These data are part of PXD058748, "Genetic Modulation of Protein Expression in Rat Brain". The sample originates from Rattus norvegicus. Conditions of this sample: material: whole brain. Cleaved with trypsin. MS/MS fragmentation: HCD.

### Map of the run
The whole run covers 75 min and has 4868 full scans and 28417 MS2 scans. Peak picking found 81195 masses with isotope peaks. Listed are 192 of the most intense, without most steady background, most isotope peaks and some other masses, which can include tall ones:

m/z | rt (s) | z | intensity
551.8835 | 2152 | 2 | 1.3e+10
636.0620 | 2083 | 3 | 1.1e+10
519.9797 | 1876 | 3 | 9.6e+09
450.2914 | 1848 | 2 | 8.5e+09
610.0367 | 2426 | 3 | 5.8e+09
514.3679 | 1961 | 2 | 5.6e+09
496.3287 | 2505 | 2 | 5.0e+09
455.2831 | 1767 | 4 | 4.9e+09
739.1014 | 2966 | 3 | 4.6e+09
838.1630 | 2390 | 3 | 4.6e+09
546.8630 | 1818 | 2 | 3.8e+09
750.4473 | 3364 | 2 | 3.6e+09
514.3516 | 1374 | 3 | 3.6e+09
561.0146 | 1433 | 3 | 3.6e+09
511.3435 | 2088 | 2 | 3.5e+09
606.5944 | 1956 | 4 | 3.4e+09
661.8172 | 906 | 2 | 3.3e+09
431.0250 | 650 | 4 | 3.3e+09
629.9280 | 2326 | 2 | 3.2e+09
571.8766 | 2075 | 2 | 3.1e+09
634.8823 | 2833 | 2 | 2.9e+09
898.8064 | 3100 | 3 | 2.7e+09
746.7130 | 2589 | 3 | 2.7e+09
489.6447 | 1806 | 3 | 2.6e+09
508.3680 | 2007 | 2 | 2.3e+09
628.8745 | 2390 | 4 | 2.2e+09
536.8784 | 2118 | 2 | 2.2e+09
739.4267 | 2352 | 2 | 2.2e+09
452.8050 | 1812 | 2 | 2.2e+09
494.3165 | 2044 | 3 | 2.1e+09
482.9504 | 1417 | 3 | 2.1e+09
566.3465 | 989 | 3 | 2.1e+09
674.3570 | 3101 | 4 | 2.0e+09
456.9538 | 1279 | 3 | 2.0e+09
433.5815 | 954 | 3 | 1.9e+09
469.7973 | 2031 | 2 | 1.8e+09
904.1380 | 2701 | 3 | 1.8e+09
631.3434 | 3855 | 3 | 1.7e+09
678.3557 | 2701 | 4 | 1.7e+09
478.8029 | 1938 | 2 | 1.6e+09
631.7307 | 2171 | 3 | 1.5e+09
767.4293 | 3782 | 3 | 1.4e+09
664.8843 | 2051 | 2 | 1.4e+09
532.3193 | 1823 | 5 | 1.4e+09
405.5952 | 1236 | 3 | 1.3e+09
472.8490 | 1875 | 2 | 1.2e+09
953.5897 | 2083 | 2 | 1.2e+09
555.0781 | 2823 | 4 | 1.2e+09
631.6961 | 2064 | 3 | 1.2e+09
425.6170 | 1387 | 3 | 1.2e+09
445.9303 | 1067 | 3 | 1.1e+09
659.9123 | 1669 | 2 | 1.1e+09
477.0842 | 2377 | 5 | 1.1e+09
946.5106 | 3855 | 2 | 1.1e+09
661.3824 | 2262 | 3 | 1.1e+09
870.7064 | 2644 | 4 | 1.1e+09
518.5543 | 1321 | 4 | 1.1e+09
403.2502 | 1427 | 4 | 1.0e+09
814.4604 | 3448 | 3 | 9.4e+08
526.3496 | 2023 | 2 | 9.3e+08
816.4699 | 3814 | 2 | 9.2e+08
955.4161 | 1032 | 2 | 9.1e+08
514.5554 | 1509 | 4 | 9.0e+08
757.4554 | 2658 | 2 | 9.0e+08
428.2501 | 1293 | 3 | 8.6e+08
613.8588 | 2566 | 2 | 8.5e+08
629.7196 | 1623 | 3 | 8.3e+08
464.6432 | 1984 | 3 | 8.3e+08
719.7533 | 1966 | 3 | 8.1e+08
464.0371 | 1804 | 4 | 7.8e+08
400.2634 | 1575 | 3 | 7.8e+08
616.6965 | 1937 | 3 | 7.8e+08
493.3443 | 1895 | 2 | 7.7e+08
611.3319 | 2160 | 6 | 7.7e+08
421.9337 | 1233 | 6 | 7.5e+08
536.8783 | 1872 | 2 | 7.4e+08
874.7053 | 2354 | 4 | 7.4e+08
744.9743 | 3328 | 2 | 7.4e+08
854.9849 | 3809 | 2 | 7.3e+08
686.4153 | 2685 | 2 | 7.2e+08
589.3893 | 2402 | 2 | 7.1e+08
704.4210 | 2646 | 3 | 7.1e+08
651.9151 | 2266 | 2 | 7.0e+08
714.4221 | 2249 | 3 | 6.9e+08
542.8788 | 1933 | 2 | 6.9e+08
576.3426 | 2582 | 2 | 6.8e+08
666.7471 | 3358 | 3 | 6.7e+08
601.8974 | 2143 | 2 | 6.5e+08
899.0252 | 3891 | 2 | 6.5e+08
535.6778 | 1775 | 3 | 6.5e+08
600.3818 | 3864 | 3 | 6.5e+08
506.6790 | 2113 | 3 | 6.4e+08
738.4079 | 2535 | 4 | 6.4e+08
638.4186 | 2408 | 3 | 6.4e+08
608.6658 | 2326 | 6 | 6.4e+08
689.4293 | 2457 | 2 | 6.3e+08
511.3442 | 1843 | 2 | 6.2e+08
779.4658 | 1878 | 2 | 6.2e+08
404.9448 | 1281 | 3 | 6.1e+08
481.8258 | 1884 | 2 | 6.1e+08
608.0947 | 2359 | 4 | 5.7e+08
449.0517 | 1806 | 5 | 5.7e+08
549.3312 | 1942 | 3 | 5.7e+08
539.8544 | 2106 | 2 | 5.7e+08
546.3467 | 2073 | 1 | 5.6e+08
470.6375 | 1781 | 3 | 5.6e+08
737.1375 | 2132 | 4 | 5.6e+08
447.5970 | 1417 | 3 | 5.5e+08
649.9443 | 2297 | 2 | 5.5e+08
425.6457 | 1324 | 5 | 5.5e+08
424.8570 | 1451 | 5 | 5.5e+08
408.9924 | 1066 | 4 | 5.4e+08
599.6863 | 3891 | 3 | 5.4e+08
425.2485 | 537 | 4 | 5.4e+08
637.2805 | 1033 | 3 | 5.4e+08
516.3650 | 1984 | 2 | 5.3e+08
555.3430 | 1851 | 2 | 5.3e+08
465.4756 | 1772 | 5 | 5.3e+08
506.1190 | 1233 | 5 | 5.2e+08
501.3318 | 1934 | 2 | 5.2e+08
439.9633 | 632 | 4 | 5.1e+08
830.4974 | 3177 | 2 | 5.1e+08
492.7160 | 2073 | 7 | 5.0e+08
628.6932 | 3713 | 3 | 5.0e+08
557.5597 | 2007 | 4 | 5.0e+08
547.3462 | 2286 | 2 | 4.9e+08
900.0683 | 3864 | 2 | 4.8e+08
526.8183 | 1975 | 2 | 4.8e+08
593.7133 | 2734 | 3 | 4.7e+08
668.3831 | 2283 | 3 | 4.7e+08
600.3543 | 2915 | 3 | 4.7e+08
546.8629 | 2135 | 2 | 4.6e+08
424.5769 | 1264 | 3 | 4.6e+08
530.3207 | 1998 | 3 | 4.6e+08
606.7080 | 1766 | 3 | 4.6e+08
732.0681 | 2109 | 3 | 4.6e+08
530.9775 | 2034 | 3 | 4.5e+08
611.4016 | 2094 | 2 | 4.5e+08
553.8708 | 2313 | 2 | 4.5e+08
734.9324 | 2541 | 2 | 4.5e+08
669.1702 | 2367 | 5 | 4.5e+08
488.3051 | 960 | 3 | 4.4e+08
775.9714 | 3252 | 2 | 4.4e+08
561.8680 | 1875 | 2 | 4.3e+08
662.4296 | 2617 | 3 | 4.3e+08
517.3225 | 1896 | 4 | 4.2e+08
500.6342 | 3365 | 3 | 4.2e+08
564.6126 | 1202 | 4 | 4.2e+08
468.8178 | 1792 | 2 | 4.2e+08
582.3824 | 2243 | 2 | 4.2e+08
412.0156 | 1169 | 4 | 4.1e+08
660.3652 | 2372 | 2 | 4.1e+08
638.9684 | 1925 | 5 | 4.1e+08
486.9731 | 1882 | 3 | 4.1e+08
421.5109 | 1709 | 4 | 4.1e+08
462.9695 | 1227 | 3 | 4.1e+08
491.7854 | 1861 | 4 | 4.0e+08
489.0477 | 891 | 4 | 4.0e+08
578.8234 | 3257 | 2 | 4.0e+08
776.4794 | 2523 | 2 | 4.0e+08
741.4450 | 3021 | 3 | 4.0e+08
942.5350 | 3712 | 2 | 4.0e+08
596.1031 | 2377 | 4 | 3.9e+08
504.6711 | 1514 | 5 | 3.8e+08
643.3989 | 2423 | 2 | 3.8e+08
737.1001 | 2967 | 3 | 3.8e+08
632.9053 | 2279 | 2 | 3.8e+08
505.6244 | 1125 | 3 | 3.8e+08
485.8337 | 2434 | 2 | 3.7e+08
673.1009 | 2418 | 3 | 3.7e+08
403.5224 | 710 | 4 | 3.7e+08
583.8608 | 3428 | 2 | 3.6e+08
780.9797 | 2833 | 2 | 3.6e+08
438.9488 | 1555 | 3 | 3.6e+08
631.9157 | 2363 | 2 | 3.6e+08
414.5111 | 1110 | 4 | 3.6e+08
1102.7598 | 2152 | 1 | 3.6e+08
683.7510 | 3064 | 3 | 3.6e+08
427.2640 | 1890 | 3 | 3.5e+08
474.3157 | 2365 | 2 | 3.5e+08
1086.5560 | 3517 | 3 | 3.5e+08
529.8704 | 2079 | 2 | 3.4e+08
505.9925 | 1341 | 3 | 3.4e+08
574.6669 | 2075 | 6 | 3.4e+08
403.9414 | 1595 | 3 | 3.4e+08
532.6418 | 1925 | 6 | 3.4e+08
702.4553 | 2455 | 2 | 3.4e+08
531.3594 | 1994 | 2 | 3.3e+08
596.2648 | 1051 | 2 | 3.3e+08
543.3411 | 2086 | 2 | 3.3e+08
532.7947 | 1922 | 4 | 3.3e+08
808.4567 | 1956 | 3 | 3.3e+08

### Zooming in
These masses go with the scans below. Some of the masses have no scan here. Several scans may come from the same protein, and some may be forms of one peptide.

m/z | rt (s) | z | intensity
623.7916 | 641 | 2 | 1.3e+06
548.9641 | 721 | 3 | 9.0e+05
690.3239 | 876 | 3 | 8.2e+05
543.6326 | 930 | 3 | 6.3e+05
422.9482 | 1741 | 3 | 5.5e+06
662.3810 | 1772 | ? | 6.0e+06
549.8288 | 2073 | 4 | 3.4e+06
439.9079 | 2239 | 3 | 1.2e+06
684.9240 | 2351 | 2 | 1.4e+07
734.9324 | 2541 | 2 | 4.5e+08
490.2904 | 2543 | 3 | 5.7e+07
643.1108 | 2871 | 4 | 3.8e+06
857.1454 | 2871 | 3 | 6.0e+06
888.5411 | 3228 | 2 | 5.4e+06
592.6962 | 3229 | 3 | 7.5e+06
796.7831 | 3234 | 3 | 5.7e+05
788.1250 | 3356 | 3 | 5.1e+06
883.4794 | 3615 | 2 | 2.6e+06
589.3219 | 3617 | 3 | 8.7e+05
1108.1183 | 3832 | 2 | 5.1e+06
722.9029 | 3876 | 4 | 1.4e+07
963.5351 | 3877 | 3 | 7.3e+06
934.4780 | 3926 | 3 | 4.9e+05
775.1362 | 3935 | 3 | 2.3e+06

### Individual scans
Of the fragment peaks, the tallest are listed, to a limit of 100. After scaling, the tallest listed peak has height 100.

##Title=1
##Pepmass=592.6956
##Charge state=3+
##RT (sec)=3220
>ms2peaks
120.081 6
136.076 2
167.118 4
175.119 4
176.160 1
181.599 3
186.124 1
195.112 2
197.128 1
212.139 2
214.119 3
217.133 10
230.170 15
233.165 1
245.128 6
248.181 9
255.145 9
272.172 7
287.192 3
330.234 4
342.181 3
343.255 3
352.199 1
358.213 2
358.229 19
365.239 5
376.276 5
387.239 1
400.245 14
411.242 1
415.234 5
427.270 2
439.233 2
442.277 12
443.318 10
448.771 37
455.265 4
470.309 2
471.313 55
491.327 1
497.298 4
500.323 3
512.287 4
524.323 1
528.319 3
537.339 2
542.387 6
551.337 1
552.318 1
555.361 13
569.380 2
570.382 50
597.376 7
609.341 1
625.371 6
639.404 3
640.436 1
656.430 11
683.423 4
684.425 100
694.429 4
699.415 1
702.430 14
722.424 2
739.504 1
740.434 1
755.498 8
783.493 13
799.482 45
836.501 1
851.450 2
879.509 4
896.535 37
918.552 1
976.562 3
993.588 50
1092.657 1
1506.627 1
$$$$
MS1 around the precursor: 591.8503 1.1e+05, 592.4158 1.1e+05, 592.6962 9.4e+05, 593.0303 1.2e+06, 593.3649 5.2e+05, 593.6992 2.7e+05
Possible identities:
1. (+229.16)-GALVNVPPPFLGLPR [99%]
Annotation: 120.081 (immonium F) | 167.118 (PP-CO internal) | 175.119 (y1+) | 186.124 (VN-CO internal) | 195.112 (PP internal) | 197.128 (VP internal) | 214.119 (VN internal) | 217.133 (PF-CO internal) | 230.170 (cleaved tag) | 245.128 (PF internal) | 255.145 (y2-NH3+) | 272.172 (y2+) | 287.192 (b1+) | 330.234 (a2+) | 342.181 (PPF internal) | 358.213 (PFL internal) | 358.229 (b2+) | 400.245 (y7++) | 415.234 (PFLG internal) | 439.233 (PPPF internal) | 442.277 (y4+) | 443.318 (a3+) | 448.771 (y8++) | 455.265 (PPFL internal) | 471.313 (b3+) | 497.298 (y9++) | 512.287 (PPFLG internal) | 528.319 (PFLGL internal) | 542.387 (a4+) | 552.318 (PPPFL internal) | 555.361 (y5+) | 570.382 (b4+) | 609.341 (PPPFLG internal) | 625.371 (PPFLGL internal) | 656.430 (a5+) | 684.425 (b5+) | 702.430 (y6+) | 755.498 (a6+) | 783.493 (b6+) | 799.482 (y7+) | 879.509 (y8-NH3+) | 896.535 (y8+) | 976.562 (y9-NH3+) | 993.588 (y9+) | 1092.657 (y10+)

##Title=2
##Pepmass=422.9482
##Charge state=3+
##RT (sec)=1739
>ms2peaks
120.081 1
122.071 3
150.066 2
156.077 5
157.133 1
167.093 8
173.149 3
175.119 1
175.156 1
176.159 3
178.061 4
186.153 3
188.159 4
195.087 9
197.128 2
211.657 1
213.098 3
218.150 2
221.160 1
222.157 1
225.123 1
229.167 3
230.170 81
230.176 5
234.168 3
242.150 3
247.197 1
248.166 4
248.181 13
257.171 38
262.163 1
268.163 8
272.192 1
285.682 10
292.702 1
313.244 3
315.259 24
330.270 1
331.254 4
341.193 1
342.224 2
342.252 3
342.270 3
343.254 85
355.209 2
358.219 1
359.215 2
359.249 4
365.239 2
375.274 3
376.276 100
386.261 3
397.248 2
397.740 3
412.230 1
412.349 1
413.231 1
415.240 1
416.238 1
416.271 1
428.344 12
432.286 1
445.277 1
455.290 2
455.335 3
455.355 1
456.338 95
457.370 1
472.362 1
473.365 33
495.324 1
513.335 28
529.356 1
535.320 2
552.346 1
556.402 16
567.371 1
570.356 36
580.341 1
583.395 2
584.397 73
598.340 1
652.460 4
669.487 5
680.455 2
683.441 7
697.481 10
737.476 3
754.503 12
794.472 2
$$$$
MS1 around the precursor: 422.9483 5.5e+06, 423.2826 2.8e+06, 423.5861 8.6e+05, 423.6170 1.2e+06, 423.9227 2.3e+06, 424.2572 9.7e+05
Possible identities:
1. (+229.16)-LLQLGHK(+229.16) [99%]
Annotation: 167.093 (GH-CO internal) | 195.087 (GH internal) | 230.170 (cleaved tag) | 242.150 (LQ internal) | 257.171 (y2++) | 285.682 (y3++) | 315.259 (a1+) | 342.224 (y4++) | 343.254 (b1+) | 359.249 (y1-NH3+) | 376.276 (y1+) | 397.740 (y5-NH3++) | 428.344 (a2+) | 456.338 (b2+) | 495.324 (y2-H2O+) | 513.335 (y2+) | 552.346 (y3-H2O+) | 556.402 (a3+) | 567.371 (b3-NH3+) | 570.356 (y3+) | 584.397 (b3+) | 669.487 (a4+) | 680.455 (b4-NH3+) | 683.441 (y4+) | 697.481 (b4+) | 737.476 (b5-NH3+) | 754.503 (b5+) | 794.472 (y5-NH3+)

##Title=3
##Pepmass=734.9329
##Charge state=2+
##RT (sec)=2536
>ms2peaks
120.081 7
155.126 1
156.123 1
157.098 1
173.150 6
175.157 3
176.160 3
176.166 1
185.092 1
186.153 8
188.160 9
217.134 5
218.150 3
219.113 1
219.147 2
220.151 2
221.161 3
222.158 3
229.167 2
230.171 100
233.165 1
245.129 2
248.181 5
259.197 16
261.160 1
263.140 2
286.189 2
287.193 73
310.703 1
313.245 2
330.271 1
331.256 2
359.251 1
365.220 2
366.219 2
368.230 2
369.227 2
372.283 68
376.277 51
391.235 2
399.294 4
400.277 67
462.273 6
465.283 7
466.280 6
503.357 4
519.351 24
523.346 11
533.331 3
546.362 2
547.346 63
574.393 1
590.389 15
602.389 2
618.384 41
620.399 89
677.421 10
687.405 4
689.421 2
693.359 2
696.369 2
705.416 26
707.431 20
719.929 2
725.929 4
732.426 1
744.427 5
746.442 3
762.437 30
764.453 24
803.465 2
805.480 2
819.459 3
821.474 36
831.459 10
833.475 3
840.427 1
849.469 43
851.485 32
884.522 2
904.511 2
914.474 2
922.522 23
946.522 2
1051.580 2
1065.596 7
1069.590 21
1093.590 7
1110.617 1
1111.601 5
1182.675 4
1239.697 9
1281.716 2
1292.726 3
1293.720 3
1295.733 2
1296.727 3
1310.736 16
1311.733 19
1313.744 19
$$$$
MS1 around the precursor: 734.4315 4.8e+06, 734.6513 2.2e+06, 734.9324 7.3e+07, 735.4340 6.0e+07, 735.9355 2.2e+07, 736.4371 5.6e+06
Possible identities:
1. (+229.16)-GIFASGSPFK(+229.16) [99%]
Annotation: 120.081 (immonium F) | 157.098 (SP-CO internal) | 185.092 (SP internal) | 217.134 (PF-CO internal) | 219.113 (FA internal) | 230.171 (cleaved tag) | 233.165 (IF-CO internal) | 245.129 (PF internal) | 259.197 (a1+) | 261.160 (IF internal) | 287.193 (b1+) | 359.251 (y1-NH3+) | 372.283 (a2+) | 376.277 (y1+) | 400.277 (b2+) | 519.351 (a3+) | 523.346 (y2+) | 547.346 (b3+) | 590.389 (a4+) | 602.389 (y3-H2O+) | 618.384 (b4+) | 620.399 (y3+) | 677.421 (a5+) | 687.405 (b5-H2O+) | 689.421 (y4-H2O+) | 705.416 (b5+) | 707.431 (y4+) | 725.929 (prec-H2O++) | 744.427 (b6-H2O+) | 746.442 (y5-H2O+) | 762.437 (b6+) | 764.453 (y5+) | 821.474 (a7+) | 831.459 (b7-H2O+) | 833.475 (y6-H2O+) | 849.469 (b7+) | 851.485 (y6+) | 904.511 (y7-H2O+) | 922.522 (y7+) | 946.522 (b8+) | 1051.580 (y8-H2O+) | 1065.596 (a9+) | 1069.590 (y8+) | 1093.590 (b9+) | 1182.675 (y9+)

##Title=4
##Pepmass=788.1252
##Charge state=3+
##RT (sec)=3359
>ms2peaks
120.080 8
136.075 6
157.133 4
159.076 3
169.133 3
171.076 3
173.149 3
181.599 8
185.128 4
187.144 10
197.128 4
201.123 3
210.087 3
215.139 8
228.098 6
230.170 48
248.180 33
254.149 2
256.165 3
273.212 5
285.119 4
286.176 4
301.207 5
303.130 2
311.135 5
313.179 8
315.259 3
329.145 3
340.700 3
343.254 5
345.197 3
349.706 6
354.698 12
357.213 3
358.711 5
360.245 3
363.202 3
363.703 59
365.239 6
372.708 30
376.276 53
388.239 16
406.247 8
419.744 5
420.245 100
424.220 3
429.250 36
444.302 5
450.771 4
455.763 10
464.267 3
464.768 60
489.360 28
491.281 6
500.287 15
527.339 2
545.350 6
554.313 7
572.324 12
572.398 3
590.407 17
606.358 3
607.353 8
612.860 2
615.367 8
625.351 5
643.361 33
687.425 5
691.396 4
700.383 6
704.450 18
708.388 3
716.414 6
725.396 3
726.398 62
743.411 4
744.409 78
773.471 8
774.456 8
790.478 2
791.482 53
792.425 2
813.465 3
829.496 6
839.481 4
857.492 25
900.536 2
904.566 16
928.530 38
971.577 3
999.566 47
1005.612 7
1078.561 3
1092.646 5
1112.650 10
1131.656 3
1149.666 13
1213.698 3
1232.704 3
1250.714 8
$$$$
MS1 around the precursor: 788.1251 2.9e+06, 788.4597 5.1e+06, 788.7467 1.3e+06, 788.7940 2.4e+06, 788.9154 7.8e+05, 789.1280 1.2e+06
Possible identities:
1. (+229.16)-ASPSATLAALTGSTISNTLK(+229.16) [99%]
Annotation: 157.133 (LA-CO internal) | 159.076 (SA internal) | 185.128 (LA internal) | 187.144 (TL-CO internal) | 197.128 (TL-H2O internal) | 201.123 (IS internal) | 215.139 (TL internal) | 230.170 (cleaved tag) | 256.165 (LAA internal) | 273.212 (a1+) | 285.119 (SNT-H2O internal) | 286.176 (ATL internal) | 301.207 (b1+) | 303.130 (SNT internal) | 357.213 (ATLA internal) | 360.245 (a2+) | 376.276 (y1+) | 388.239 (b2+) | 489.360 (y2+) | 554.313 (b4-H2O+) | 572.324 (b4+) | 572.398 (y3-H2O+) | 590.407 (y3+) | 615.367 (a5+) | 625.351 (b5-H2O+) | 643.361 (b5+) | 687.425 (y4-NH3+) | 704.450 (y4+) | 716.414 (a6+) | 726.398 (b6-H2O+) | 744.409 (b6+) | 773.471 (y5-H2O+) | 774.456 (y5-NH3+) | 791.482 (y5+) | 829.496 (a7+) | 839.481 (b7-H2O+) | 857.492 (b7+) | 900.536 (a8+) | 904.566 (y6+) | 928.530 (b8+) | 971.577 (a9+) | 999.566 (b9+) | 1005.612 (y7+) | 1092.646 (y8+) | 1112.650 (b10+) | 1131.656 (y9-H2O+) | 1149.666 (y9+) | 1213.698 (b11+) | 1232.704 (y10-H2O+) | 1250.714 (y10+)

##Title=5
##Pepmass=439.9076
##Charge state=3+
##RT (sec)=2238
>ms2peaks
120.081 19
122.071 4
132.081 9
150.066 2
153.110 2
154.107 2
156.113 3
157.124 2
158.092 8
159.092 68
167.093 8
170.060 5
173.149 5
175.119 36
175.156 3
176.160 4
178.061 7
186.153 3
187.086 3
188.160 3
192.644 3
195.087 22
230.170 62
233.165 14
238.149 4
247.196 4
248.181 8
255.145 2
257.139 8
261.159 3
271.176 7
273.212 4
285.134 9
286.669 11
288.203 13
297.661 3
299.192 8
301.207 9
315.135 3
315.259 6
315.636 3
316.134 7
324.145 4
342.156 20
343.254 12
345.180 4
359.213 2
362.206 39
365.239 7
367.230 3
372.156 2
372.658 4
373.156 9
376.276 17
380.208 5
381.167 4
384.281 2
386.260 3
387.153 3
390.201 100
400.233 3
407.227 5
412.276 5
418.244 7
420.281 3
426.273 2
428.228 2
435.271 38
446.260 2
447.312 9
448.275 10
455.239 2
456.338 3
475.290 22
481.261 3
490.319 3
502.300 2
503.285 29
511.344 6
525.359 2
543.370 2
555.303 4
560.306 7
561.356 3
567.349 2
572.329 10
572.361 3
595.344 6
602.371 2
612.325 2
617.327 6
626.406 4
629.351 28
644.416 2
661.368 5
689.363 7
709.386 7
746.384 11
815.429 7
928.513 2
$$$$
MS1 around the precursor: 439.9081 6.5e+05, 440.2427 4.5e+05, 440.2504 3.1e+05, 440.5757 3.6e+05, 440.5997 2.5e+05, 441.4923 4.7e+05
Possible identities:
1. (+229.16)-C(+57.02)IWGHFLR [99%]
Annotation: 120.081 (immonium F) | 158.092 (y1-NH3+) | 159.092 (immonium W) | 167.093 (GH-CO internal) | 175.119 (y1+) | 195.087 (GH internal) | 230.170 (cleaved tag) | 233.165 (FL-CO internal) | 257.139 (HF-CO internal) | 261.159 (FL internal) | 271.176 (y2-NH3+) | 285.134 (HF internal) | 286.669 (y4++) | 288.203 (y2+) | 342.156 (GHF internal) | 362.206 (a1+) | 381.167 (WGH internal) | 390.201 (b1+) | 418.244 (y3-NH3+) | 435.271 (y3+) | 455.239 (GHFL internal) | 475.290 (a2+) | 503.285 (b2+) | 555.303 (y4-NH3+) | 572.329 (y4+) | 612.325 (y5-NH3+) | 629.351 (y5+) | 661.368 (a3+) | 689.363 (b3+) | 746.384 (b4+) | 815.429 (y6+) | 928.513 (y7+)

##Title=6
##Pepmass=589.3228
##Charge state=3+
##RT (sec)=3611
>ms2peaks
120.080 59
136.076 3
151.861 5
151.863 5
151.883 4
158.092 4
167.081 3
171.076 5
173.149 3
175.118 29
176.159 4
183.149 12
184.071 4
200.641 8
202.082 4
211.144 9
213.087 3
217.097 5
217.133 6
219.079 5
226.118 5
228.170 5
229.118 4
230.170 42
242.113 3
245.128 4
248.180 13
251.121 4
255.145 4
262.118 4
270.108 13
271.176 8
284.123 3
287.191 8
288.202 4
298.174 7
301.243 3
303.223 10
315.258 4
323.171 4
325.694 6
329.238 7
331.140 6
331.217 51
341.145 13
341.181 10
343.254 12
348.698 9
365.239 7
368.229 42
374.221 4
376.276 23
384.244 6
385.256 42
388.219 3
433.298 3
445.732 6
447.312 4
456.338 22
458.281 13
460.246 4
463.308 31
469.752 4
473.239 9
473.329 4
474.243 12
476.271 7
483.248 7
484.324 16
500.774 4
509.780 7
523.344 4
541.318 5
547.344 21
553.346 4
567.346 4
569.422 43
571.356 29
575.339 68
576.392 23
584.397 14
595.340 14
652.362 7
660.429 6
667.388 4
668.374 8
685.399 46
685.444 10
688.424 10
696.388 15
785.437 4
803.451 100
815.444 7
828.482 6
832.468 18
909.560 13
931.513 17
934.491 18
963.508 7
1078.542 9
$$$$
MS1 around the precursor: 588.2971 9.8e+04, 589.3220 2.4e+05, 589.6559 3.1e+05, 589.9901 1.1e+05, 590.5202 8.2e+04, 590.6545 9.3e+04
Possible identities:
1. (+229.16)-TPFIDMFNSVPLR [99%]
Annotation: 120.080 (immonium F) | 158.092 (y1-NH3+) | 175.118 (y1+) | 183.149 (PL-CO internal) | 184.071 (NS-H2O internal) | 202.082 (NS internal) | 211.144 (PL internal) | 217.133 (PF-CO internal) | 229.118 (ID internal) | 230.170 (cleaved tag) | 245.128 (PF internal) | 262.118 (FN internal) | 271.176 (y2-NH3+) | 288.202 (y2+) | 303.223 (a1+) | 331.217 (b1+) | 368.229 (y3-NH3+) | 385.256 (y3+) | 473.239 (PFID internal) | 484.324 (y4+) | 547.344 (a3+) | 553.346 (y5-H2O+) | 571.356 (y5+) | 575.339 (b3+) | 660.429 (a4+) | 667.388 (y6-H2O+) | 668.374 (y6-NH3+) | 685.399 (y6+) | 688.424 (b4+) | 785.437 (b5-H2O+) | 803.451 (b5+) | 815.444 (y7-NH3+) | 832.468 (y7+) | 934.491 (b6+) | 963.508 (y8+) | 1078.542 (y9+)

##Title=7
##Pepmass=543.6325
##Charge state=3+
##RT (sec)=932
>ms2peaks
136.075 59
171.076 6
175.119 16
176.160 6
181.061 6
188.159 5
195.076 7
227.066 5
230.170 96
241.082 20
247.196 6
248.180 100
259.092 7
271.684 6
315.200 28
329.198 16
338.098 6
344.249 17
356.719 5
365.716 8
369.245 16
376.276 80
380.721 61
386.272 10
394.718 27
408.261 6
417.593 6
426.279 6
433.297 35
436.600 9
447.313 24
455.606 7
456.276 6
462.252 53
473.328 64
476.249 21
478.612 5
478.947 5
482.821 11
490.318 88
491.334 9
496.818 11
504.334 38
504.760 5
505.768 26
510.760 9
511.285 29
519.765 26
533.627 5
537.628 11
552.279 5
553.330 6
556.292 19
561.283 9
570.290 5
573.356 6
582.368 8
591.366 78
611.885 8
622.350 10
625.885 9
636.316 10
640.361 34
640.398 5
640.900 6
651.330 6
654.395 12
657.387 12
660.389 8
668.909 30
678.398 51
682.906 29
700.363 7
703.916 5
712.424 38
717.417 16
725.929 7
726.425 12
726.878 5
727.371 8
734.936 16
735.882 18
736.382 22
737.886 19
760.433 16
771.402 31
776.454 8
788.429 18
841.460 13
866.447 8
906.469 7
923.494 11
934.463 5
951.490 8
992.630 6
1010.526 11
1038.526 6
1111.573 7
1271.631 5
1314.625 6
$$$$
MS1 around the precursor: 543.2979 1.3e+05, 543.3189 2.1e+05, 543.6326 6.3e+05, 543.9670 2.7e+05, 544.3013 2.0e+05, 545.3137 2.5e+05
Possible identities:
1. (+229.16)-RPSSMYSTGGK(+229.16) [99%]
Annotation: 136.075 (immonium Y) | 230.170 (cleaved tag) | 329.198 (b4++) | 376.276 (y1+) | 386.272 (b1+) | 394.718 (b5++) | 433.297 (y2+) | 476.249 (b6++) | 490.318 (y3+) | 510.760 (b7-H2O++) | 519.765 (b7++) | 537.628 (prec-H2O+++) | 553.330 (b3-NH3+) | 561.283 (b8-H2O++) | 570.290 (b8++) | 573.356 (y4-H2O+) | 591.366 (y4+) | 640.361 (b4-NH3+) | 657.387 (b4+) | 660.389 (y5-H2O+) | 678.398 (y5+) | 760.433 (a5+) | 771.402 (b5-NH3+) | 788.429 (b5+) | 841.460 (y6+) | 923.494 (a6+) | 934.463 (b6-NH3+) | 951.490 (b6+) | 1010.526 (a7+) | 1038.526 (b7+)

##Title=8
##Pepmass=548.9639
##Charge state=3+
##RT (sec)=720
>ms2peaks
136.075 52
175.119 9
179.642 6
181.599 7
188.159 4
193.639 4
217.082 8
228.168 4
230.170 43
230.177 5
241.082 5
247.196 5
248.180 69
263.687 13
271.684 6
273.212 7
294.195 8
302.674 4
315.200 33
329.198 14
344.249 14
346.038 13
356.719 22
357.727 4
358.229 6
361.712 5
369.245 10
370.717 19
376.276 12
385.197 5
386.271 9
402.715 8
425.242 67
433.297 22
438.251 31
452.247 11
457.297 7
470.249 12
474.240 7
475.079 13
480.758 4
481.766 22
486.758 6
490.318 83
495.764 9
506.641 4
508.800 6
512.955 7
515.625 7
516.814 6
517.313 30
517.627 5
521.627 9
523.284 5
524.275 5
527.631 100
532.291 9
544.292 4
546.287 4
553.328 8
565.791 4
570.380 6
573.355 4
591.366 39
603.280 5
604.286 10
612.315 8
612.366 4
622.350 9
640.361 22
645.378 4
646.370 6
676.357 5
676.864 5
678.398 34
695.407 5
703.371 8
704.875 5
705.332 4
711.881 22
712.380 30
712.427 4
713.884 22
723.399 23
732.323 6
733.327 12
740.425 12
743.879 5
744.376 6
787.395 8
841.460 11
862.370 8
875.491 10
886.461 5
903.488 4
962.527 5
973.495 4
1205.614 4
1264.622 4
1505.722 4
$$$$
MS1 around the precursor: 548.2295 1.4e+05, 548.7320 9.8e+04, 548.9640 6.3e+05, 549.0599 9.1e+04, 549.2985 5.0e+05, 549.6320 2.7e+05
Relative to scan 7, this peptide measures about 15.99 Da heavier. The peaks in common include that scan's b1+, b4++, y1+, y2+, y3+, y4+, y5+ and y6+. Moved by the same mass, divided by the ion's charge: that scan's b5++ to 402.715.
Possible identities:
1. (+229.16)-RPSSM(+15.99)YSTGGK(+229.16) [99%]
Annotation: 136.075 (immonium Y) | 193.639 (b1++) | 230.170 (cleaved tag) | 329.198 (b4++) | 376.276 (y1+) | 386.271 (b1+) | 402.715 (b5++) | 433.297 (y2+) | 490.318 (y3+) | 527.631 (prec-CH4SO+++) | 553.328 (b3-NH3+) | 573.355 (y4-H2O+) | 591.366 (y4+) | 640.361 (b4-NH3+) | 678.398 (y5+) | 740.425 (b5-CH4SO+) | 787.395 (b5-NH3+) | 841.460 (y6+) | 903.488 (b6-CH4SO+) | 1205.614 (b10-CH4SO+)

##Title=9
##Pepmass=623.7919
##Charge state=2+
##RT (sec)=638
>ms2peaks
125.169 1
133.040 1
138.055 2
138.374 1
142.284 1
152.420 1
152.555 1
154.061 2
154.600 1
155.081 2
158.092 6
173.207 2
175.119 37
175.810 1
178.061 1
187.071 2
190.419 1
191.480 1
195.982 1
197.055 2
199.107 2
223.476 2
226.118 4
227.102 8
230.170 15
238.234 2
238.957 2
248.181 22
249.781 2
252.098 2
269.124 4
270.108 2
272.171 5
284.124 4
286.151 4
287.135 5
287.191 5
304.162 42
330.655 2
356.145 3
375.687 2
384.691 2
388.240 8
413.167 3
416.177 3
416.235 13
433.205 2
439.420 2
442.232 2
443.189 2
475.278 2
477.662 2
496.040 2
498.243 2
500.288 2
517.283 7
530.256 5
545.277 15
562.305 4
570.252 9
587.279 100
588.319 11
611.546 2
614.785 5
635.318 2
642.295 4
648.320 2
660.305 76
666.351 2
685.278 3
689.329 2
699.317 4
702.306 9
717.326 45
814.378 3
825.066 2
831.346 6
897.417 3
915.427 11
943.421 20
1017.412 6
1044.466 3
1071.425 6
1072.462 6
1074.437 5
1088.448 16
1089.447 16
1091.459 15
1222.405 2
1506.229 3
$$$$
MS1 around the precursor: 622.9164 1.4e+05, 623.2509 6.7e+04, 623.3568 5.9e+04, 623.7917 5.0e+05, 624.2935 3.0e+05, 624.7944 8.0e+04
Possible identities:
1. (+229.16)-GEEDGPEER [99%]
Annotation: 155.081 (GP internal) | 158.092 (y1-NH3+) | 175.119 (y1+) | 199.107 (PE-CO internal) | 227.102 (PE internal) | 230.170 (cleaved tag) | 270.108 (DGP internal) | 284.124 (GPE internal) | 286.151 (y2-H2O+) | 287.135 (y2-NH3+) | 287.191 (b1+) | 304.162 (y2+) | 356.145 (PEE internal) | 388.240 (a2+) | 413.167 (GPEE internal) | 416.177 (y7++) | 416.235 (b2+) | 433.205 (y3+) | 517.283 (a3+) | 530.256 (y4+) | 545.277 (b3+) | 570.252 (y5-NH3+) | 587.279 (y5+) | 614.785 (prec-H2O++) | 642.295 (b4-H2O+) | 660.305 (b4+) | 685.278 (y6-NH3+) | 689.329 (a5+) | 699.317 (b5-H2O+) | 702.306 (y6+) | 717.326 (b5+) | 814.378 (b6+) | 831.346 (y7+) | 915.427 (a7+) | 943.421 (b7+) | 1044.466 (a8+) | 1072.462 (b8+)

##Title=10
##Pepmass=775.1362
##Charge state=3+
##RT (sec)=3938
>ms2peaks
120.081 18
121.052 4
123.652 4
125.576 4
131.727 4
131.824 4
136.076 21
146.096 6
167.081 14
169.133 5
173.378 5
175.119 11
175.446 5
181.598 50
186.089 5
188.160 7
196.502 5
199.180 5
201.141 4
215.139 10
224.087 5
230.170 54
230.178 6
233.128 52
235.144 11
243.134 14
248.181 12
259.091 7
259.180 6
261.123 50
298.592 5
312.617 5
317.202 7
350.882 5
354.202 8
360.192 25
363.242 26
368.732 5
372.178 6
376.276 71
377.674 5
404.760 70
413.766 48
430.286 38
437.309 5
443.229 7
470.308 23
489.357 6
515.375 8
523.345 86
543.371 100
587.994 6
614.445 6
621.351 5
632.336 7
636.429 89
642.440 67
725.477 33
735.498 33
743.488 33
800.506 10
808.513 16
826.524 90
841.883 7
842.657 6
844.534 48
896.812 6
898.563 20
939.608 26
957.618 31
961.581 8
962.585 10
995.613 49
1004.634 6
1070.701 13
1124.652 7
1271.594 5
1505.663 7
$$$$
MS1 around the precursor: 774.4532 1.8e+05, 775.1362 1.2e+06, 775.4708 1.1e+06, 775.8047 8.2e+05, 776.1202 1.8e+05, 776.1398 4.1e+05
Possible identities:
1. (+229.16)-SLIVTTILEEPYVLFK(+229.16) [99%]
Annotation: 120.081 (immonium F) | 136.076 (immonium Y) | 215.139 (TI internal) | 230.170 (cleaved tag) | 233.128 (PY-CO internal) | 243.134 (LE internal) | 259.091 (EE internal) | 261.123 (PY internal) | 317.202 (b1+) | 360.192 (PYV internal) | 372.178 (LEE internal) | 376.276 (y1+) | 430.286 (b2+) | 515.375 (a3+) | 523.345 (y2+) | 543.371 (b3+) | 614.445 (a4+) | 636.429 (y3+) | 642.440 (b4+) | 725.477 (b5-H2O+) | 735.498 (y4+) | 743.488 (b5+) | 826.524 (b6-H2O+) | 844.534 (b6+) | 898.563 (y5+) | 939.608 (b7-H2O+) | 957.618 (b7+) | 995.613 (y6+) | 1070.701 (b8+) | 1124.652 (y7+)

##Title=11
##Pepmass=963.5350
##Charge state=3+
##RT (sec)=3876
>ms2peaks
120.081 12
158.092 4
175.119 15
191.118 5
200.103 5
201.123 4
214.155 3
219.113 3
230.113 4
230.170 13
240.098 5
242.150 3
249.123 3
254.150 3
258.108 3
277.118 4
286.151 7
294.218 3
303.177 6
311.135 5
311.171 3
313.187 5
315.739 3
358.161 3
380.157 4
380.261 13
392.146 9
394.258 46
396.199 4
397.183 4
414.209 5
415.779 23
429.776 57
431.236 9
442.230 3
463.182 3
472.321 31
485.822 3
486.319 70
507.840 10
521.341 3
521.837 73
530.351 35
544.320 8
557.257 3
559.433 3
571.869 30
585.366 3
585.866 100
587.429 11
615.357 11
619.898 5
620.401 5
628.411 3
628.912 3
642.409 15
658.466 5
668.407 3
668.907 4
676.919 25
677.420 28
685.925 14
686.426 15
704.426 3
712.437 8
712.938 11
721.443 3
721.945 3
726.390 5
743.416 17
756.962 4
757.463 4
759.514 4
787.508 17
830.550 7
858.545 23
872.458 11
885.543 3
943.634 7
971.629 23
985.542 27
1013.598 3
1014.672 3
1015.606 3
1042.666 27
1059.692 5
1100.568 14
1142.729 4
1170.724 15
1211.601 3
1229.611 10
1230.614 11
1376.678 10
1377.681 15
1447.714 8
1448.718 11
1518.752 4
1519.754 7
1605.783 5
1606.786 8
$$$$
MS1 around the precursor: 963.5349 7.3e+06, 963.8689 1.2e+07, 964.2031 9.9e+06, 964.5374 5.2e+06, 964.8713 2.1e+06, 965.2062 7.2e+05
Possible identities:
1. (+229.16)-K(+229.16)AEALAQISAAFEDLEQALQQR [99%]
Annotation: 120.081 (immonium F) | 158.092 (y1-NH3+) | 175.119 (y1+) | 191.118 (AF-CO internal) | 200.103 (AQ internal) | 201.123 (IS internal) | 214.155 (QI-CO internal) | 219.113 (AF internal) | 230.113 (SAA internal) | 230.170 (cleaved tag) | 240.098 (EQ-H2O internal) | 242.150 (QI internal) | 249.123 (FE-CO internal) | 258.108 (EQ internal) | 277.118 (FE internal) | 286.151 (y2-NH3+) | 294.218 (b1++) | 303.177 (y2+) | 313.187 (LAQ internal) | 358.161 (EDL internal) | 392.146 (FED internal) | 394.258 (b3++) | 414.209 (y3-NH3+) | 429.776 (b4++) | 431.236 (y3+) | 442.230 (LEQA internal) | 463.182 (AFED internal) | 486.319 (b5++) | 521.837 (b6++) | 544.320 (y4+) | 559.433 (a1+) | 585.866 (b7++) | 587.429 (b1+) | 615.357 (y5+) | 642.409 (b8++) | 658.466 (b2+) | 676.919 (b9-H2O++) | 677.420 (b9-H2O++ iso1) | 685.925 (b9++) | 686.426 (b9++ iso1) | 712.437 (b10-H2O++) | 712.938 (b10-H2O++ iso1) | 721.443 (b10++) | 721.945 (b10++ iso1) | 726.390 (y6-NH3+) | 743.416 (y6+) | 756.962 (b11++) | 757.463 (b11++ iso1) | 759.514 (a3+) | 787.508 (b3+) | 830.550 (a4+) | 858.545 (b4+) | 872.458 (y7+) | 943.634 (a5+) | 971.629 (b5+) | 985.542 (y8+) | 1014.672 (a6+) | 1042.666 (b6+) | 1100.568 (y9+) | 1142.729 (a7+) | 1170.724 (b7+) | 1211.601 (y10-H2O+) | 1229.611 (y10+) | 1230.614 (y10+ iso1) | 1376.678 (y11+) | 1377.681 (y11+ iso1) | 1447.714 (y12+) | 1448.718 (y12+ iso1) | 1518.752 (y13+) | 1519.754 (y13+ iso1) | 1605.783 (y14+) | 1606.786 (y14+ iso1)

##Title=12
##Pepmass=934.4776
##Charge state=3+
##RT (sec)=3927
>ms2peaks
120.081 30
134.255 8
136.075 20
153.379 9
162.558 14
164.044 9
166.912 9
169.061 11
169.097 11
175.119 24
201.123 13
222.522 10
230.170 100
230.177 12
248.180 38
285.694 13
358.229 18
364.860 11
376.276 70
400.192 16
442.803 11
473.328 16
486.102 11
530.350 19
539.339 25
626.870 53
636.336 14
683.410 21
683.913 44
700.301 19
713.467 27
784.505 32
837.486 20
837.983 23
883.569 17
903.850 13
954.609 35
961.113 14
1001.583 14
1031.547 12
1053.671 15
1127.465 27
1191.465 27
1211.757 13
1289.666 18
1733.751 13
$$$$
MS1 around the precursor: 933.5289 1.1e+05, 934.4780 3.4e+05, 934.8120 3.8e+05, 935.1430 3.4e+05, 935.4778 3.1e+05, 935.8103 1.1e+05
Possible identities:
1. (+229.16)-YC(+57.02)M(+15.99)FNDDIQGTASVAVAGILAALR [90%]
Annotation: 120.081 (immonium F) | 136.075 (immonium Y) | 175.119 (y1+) | 230.170 (cleaved tag) | 700.301 (b3+) | 713.467 (y7+) | 784.505 (y8+) | 883.569 (y9+) | 954.609 (y10+) | 1053.671 (y11+) | 1127.465 (b7-CH4SO+) | 1191.465 (b7+) | 1211.757 (y13+)

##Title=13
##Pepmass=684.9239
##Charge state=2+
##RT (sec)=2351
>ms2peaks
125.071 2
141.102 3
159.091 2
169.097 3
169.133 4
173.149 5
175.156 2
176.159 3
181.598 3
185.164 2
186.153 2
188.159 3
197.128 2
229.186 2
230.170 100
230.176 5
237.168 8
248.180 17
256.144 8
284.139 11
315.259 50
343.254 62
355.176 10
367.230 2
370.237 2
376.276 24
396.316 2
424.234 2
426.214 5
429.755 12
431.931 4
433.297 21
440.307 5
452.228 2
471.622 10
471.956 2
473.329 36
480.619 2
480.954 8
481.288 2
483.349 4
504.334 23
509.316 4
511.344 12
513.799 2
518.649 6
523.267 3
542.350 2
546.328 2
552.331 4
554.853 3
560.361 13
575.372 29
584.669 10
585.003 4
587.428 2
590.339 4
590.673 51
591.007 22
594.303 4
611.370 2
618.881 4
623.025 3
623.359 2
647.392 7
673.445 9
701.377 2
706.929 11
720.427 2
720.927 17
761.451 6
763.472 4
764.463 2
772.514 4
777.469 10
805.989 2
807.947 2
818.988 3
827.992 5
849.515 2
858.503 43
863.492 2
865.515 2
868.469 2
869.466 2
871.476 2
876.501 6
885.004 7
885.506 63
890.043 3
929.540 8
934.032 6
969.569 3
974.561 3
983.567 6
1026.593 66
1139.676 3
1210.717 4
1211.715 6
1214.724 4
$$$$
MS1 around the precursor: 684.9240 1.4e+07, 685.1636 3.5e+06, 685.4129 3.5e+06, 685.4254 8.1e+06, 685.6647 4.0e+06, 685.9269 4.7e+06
Possible identities:
1. (+229.16)-IPAPWAAGK(+229.16) [99%]
Annotation: 159.091 (immonium W) | 230.170 (cleaved tag) | 315.259 (a1+) | 343.254 (b1+) | 355.176 (APW internal) | 376.276 (y1+) | 426.214 (APWA internal) | 429.755 (y6++) | 433.297 (y2+) | 440.307 (b2+) | 452.228 (PAPW internal) | 483.349 (a3+) | 504.334 (y3+) | 511.344 (b3+) | 513.799 (y8++) | 523.267 (PAPWA internal) | 575.372 (y4+) | 594.303 (PAPWAA internal) | 761.451 (y5+) | 858.503 (y6+) | 865.515 (b6+) | 929.540 (y7+) | 1026.593 (y8+)

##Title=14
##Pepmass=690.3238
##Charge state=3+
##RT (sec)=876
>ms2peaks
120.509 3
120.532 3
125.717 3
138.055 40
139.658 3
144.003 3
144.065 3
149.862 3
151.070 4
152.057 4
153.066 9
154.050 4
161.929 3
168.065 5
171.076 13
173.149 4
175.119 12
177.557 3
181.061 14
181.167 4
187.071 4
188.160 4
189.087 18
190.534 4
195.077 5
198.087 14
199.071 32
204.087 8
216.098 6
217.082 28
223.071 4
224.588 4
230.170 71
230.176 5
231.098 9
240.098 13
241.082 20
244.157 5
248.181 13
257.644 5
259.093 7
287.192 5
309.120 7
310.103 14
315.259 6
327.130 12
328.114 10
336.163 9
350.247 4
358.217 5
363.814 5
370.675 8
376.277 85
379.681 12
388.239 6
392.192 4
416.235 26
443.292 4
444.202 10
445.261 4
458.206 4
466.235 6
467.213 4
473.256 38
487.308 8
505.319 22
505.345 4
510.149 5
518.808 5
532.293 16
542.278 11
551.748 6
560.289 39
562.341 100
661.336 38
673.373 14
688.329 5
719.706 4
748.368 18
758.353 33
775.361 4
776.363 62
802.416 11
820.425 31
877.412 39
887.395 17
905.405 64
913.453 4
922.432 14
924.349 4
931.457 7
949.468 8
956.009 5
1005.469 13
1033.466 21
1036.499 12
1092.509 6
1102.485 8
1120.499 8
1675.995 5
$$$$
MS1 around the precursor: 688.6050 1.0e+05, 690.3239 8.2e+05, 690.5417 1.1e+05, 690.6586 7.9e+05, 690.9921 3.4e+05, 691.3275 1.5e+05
Possible identities:
1. (+229.16)-GEGSESEQSEEEGEK(+229.16) [99%]
Annotation: 187.071 (EG internal) | 189.087 (SE-CO internal) | 198.087 (QS-H2O internal) | 199.071 (SE-H2O internal) | 216.098 (QS internal) | 217.082 (SE internal) | 230.170 (cleaved tag) | 231.098 (EE-CO internal) | 241.082 (EE-H2O internal) | 244.157 (y2-H2O++) | 259.093 (EE internal) | 287.192 (b1+) | 376.277 (y1+) | 388.239 (a2+) | 416.235 (b2+) | 445.261 (a3+) | 466.235 (y6-H2O++) | 473.256 (b3+) | 487.308 (y2-H2O+) | 505.319 (y2+) | 532.293 (a4+) | 542.278 (b4-H2O+) | 560.289 (b4+) | 562.341 (y3+) | 673.373 (y4-H2O+) | 748.368 (a6+) | 758.353 (b6-H2O+) | 776.363 (b6+) | 802.416 (y5-H2O+) | 820.425 (y5+) | 877.412 (a7+) | 887.395 (b7-H2O+) | 905.405 (b7+) | 931.457 (y6-H2O+) | 949.468 (y6+) | 1005.469 (a8+) | 1033.466 (b8+) | 1036.499 (y7+) | 1092.509 (a9+) | 1102.485 (b9-H2O+) | 1120.499 (b9+)

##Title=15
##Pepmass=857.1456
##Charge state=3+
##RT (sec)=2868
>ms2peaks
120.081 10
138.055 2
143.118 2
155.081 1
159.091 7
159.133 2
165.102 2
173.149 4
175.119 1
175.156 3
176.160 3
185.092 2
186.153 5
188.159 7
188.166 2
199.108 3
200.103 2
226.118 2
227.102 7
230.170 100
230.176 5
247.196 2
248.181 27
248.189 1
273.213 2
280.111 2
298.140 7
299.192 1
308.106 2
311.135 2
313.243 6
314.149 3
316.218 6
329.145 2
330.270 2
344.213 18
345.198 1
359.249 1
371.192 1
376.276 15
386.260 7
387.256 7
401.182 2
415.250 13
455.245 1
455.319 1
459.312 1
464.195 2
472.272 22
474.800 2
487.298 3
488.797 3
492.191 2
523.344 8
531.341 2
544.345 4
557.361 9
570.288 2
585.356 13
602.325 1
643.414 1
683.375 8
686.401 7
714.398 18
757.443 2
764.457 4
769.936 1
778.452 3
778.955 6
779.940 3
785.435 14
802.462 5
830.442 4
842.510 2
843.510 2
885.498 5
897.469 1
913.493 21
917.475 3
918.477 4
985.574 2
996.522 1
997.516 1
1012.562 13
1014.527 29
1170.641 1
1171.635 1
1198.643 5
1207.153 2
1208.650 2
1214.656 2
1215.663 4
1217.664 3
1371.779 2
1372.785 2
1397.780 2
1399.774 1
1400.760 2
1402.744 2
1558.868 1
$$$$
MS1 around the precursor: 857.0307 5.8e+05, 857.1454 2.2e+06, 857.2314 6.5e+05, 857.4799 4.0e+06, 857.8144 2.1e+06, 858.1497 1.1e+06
Possible identities:
1. (+229.16)-NAGIEAQVWK(+229.16)PSFC(+57.02)FK(+229.16) [99%]
Annotation: 120.081 (immonium F) | 159.091 (immonium W) | 185.092 (PS internal) | 200.103 (AQ internal) | 230.170 (cleaved tag) | 280.111 (FC(+57.02)-CO internal) | 308.106 (FC(+57.02) internal) | 311.135 (EAQ-H2O internal) | 316.218 (a1+) | 329.145 (EAQ internal) | 344.213 (b1+) | 359.249 (y1-NH3+) | 371.192 (AGIE internal) | 376.276 (y1+) | 387.256 (a2+) | 415.250 (b2+) | 455.245 (b3-NH3+) | 455.319 (K(+229.16)P internal) | 472.272 (b3+) | 492.191 (PSFC(+57.02) internal) | 523.344 (y2+) | 544.345 (WK(+229.16) internal) | 557.361 (a4+) | 585.356 (b4+) | 643.414 (VWK(+229.16) internal) | 683.375 (y3+) | 686.401 (y7++) | 714.398 (b5+) | 757.443 (a6+) | 769.936 (b10-NH3++) | 778.452 (b10++) | 778.955 (b10++ iso1) | 785.435 (b6+) | 830.442 (y4+) | 885.498 (a7+) | 913.493 (b7+) | 917.475 (y5+) | 996.522 (y6-H2O+) | 1012.562 (b8+) | 1014.527 (y6+) | 1170.641 (a9+) | 1171.635 (a9+ iso1) | 1198.643 (b9+) | 1371.779 (y7+) | 1372.785 (y7+ iso1)

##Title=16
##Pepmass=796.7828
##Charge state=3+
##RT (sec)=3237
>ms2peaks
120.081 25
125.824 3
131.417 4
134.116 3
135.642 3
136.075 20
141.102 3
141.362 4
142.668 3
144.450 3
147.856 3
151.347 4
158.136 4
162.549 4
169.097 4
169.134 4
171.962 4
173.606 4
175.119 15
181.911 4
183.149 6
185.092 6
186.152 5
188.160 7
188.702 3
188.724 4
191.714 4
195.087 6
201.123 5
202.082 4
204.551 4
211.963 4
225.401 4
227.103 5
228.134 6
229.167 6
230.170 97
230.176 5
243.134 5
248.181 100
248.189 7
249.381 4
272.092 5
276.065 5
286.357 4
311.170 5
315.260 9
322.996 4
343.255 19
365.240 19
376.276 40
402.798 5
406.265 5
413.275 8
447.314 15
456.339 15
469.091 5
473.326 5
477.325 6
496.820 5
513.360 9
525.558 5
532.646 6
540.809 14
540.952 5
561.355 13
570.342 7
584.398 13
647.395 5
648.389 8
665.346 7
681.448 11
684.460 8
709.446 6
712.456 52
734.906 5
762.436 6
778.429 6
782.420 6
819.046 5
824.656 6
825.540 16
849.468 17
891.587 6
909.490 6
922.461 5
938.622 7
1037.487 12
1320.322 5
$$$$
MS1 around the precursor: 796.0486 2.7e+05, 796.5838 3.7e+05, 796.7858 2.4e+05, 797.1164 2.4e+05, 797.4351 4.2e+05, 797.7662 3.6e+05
Possible identities:
1. (+229.16)-LLGAQLLSGGLVDC(+57.02)NSGQK(+229.16) [99%]
Annotation: 202.082 (SGG internal) | 228.134 (GGL internal) | 230.170 (cleaved tag) | 315.260 (a1+) | 343.255 (b1+) | 376.276 (y1+) | 456.339 (b2+) | 513.360 (b3+) | 561.355 (y3+) | 584.398 (b4+) | 648.389 (y4+) | 684.460 (a5+) | 712.456 (b5+) | 762.436 (y5+) | 825.540 (b6+) | 922.461 (y6+) | 938.622 (b7+) | 1037.487 (y7+)

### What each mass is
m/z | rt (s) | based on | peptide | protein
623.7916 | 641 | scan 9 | (+229.16)-GEEDGPEER | Hnrnpul2
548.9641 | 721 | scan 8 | (+229.16)-RPSSM(+15.99)YSTGGK(+229.16) | Trim3
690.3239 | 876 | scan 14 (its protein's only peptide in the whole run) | (+229.16)-GEGSESEQSEEEGEK(+229.16) | Ap3b2 (rests on one peptide)
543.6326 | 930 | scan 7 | (+229.16)-RPSSMYSTGGK(+229.16) | Trim3
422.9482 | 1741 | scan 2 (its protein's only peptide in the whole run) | (+229.16)-LLQLGHK(+229.16) | Phlpp1 (rests on one peptide)
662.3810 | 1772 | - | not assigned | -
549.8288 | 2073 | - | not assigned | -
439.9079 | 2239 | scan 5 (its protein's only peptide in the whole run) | (+229.16)-C(+57.02)IWGHFLR | Tmem94 (rests on one peptide)
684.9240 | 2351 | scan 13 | (+229.16)-IPAPWAAGK(+229.16) | Hectd4
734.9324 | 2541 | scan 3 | (+229.16)-GIFASGSPFK(+229.16) | Me3
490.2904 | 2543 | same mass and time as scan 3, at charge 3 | (+229.16)-GIFASGSPFK(+229.16) | Me3
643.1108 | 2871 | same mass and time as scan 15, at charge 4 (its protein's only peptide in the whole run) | (+229.16)-NAGIEAQVWK(+229.16)PSFC(+57.02)FK(+229.16) | Synpo (rests on one peptide)
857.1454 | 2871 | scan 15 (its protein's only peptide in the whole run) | (+229.16)-NAGIEAQVWK(+229.16)PSFC(+57.02)FK(+229.16) | Synpo (rests on one peptide)
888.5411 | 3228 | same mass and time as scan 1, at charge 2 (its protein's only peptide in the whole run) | (+229.16)-GALVNVPPPFLGLPR | Vars1 (rests on one peptide)
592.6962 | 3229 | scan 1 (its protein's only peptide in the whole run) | (+229.16)-GALVNVPPPFLGLPR | Vars1 (rests on one peptide)
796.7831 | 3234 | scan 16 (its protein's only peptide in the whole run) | (+229.16)-LLGAQLLSGGLVDC(+57.02)NSGQK(+229.16) | Dst (rests on one peptide)
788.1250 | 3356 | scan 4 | (+229.16)-ASPSATLAALTGSTISNTLK(+229.16) | Hectd4
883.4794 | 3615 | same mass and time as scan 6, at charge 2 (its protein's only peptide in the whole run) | (+229.16)-TPFIDMFNSVPLR | Gba2 (rests on one peptide)
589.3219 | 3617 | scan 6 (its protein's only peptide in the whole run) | (+229.16)-TPFIDMFNSVPLR | Gba2 (rests on one peptide)
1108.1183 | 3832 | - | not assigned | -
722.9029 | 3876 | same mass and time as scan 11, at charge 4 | (+229.16)-K(+229.16)AEALAQISAAFEDLEQALQQR | Trim3
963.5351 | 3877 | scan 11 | (+229.16)-K(+229.16)AEALAQISAAFEDLEQALQQR | Trim3
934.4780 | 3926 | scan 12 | (+229.16)-YC(+57.02)M(+15.99)FNDDIQGTASVAVAGILAALR | Me3
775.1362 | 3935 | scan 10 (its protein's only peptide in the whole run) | (+229.16)-SLIVTTILEEPYVLFK(+229.16) | Grik2 (rests on one peptide)

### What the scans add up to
- Scans 3 and 12: 2 peptides of Malic enzyme (Me3, A0A0G2K4C6). These scans cover residues 352-375 and 517-526 of its 658 residues.
- Scans 4 and 13: 2 peptides of HECT domain E3 ubiquitin protein ligase 4 (Hectd4, A0A8I5ZZM0). These scans cover residues 570-589 and 1143-1151 of its 4506 residues.
- Scans 7, 8 and 11: 2 peptides of Tripartite motif-containing protein 3 (Trim3, O70277). These scans cover residues 194-215 and 452-462 of its 744 residues.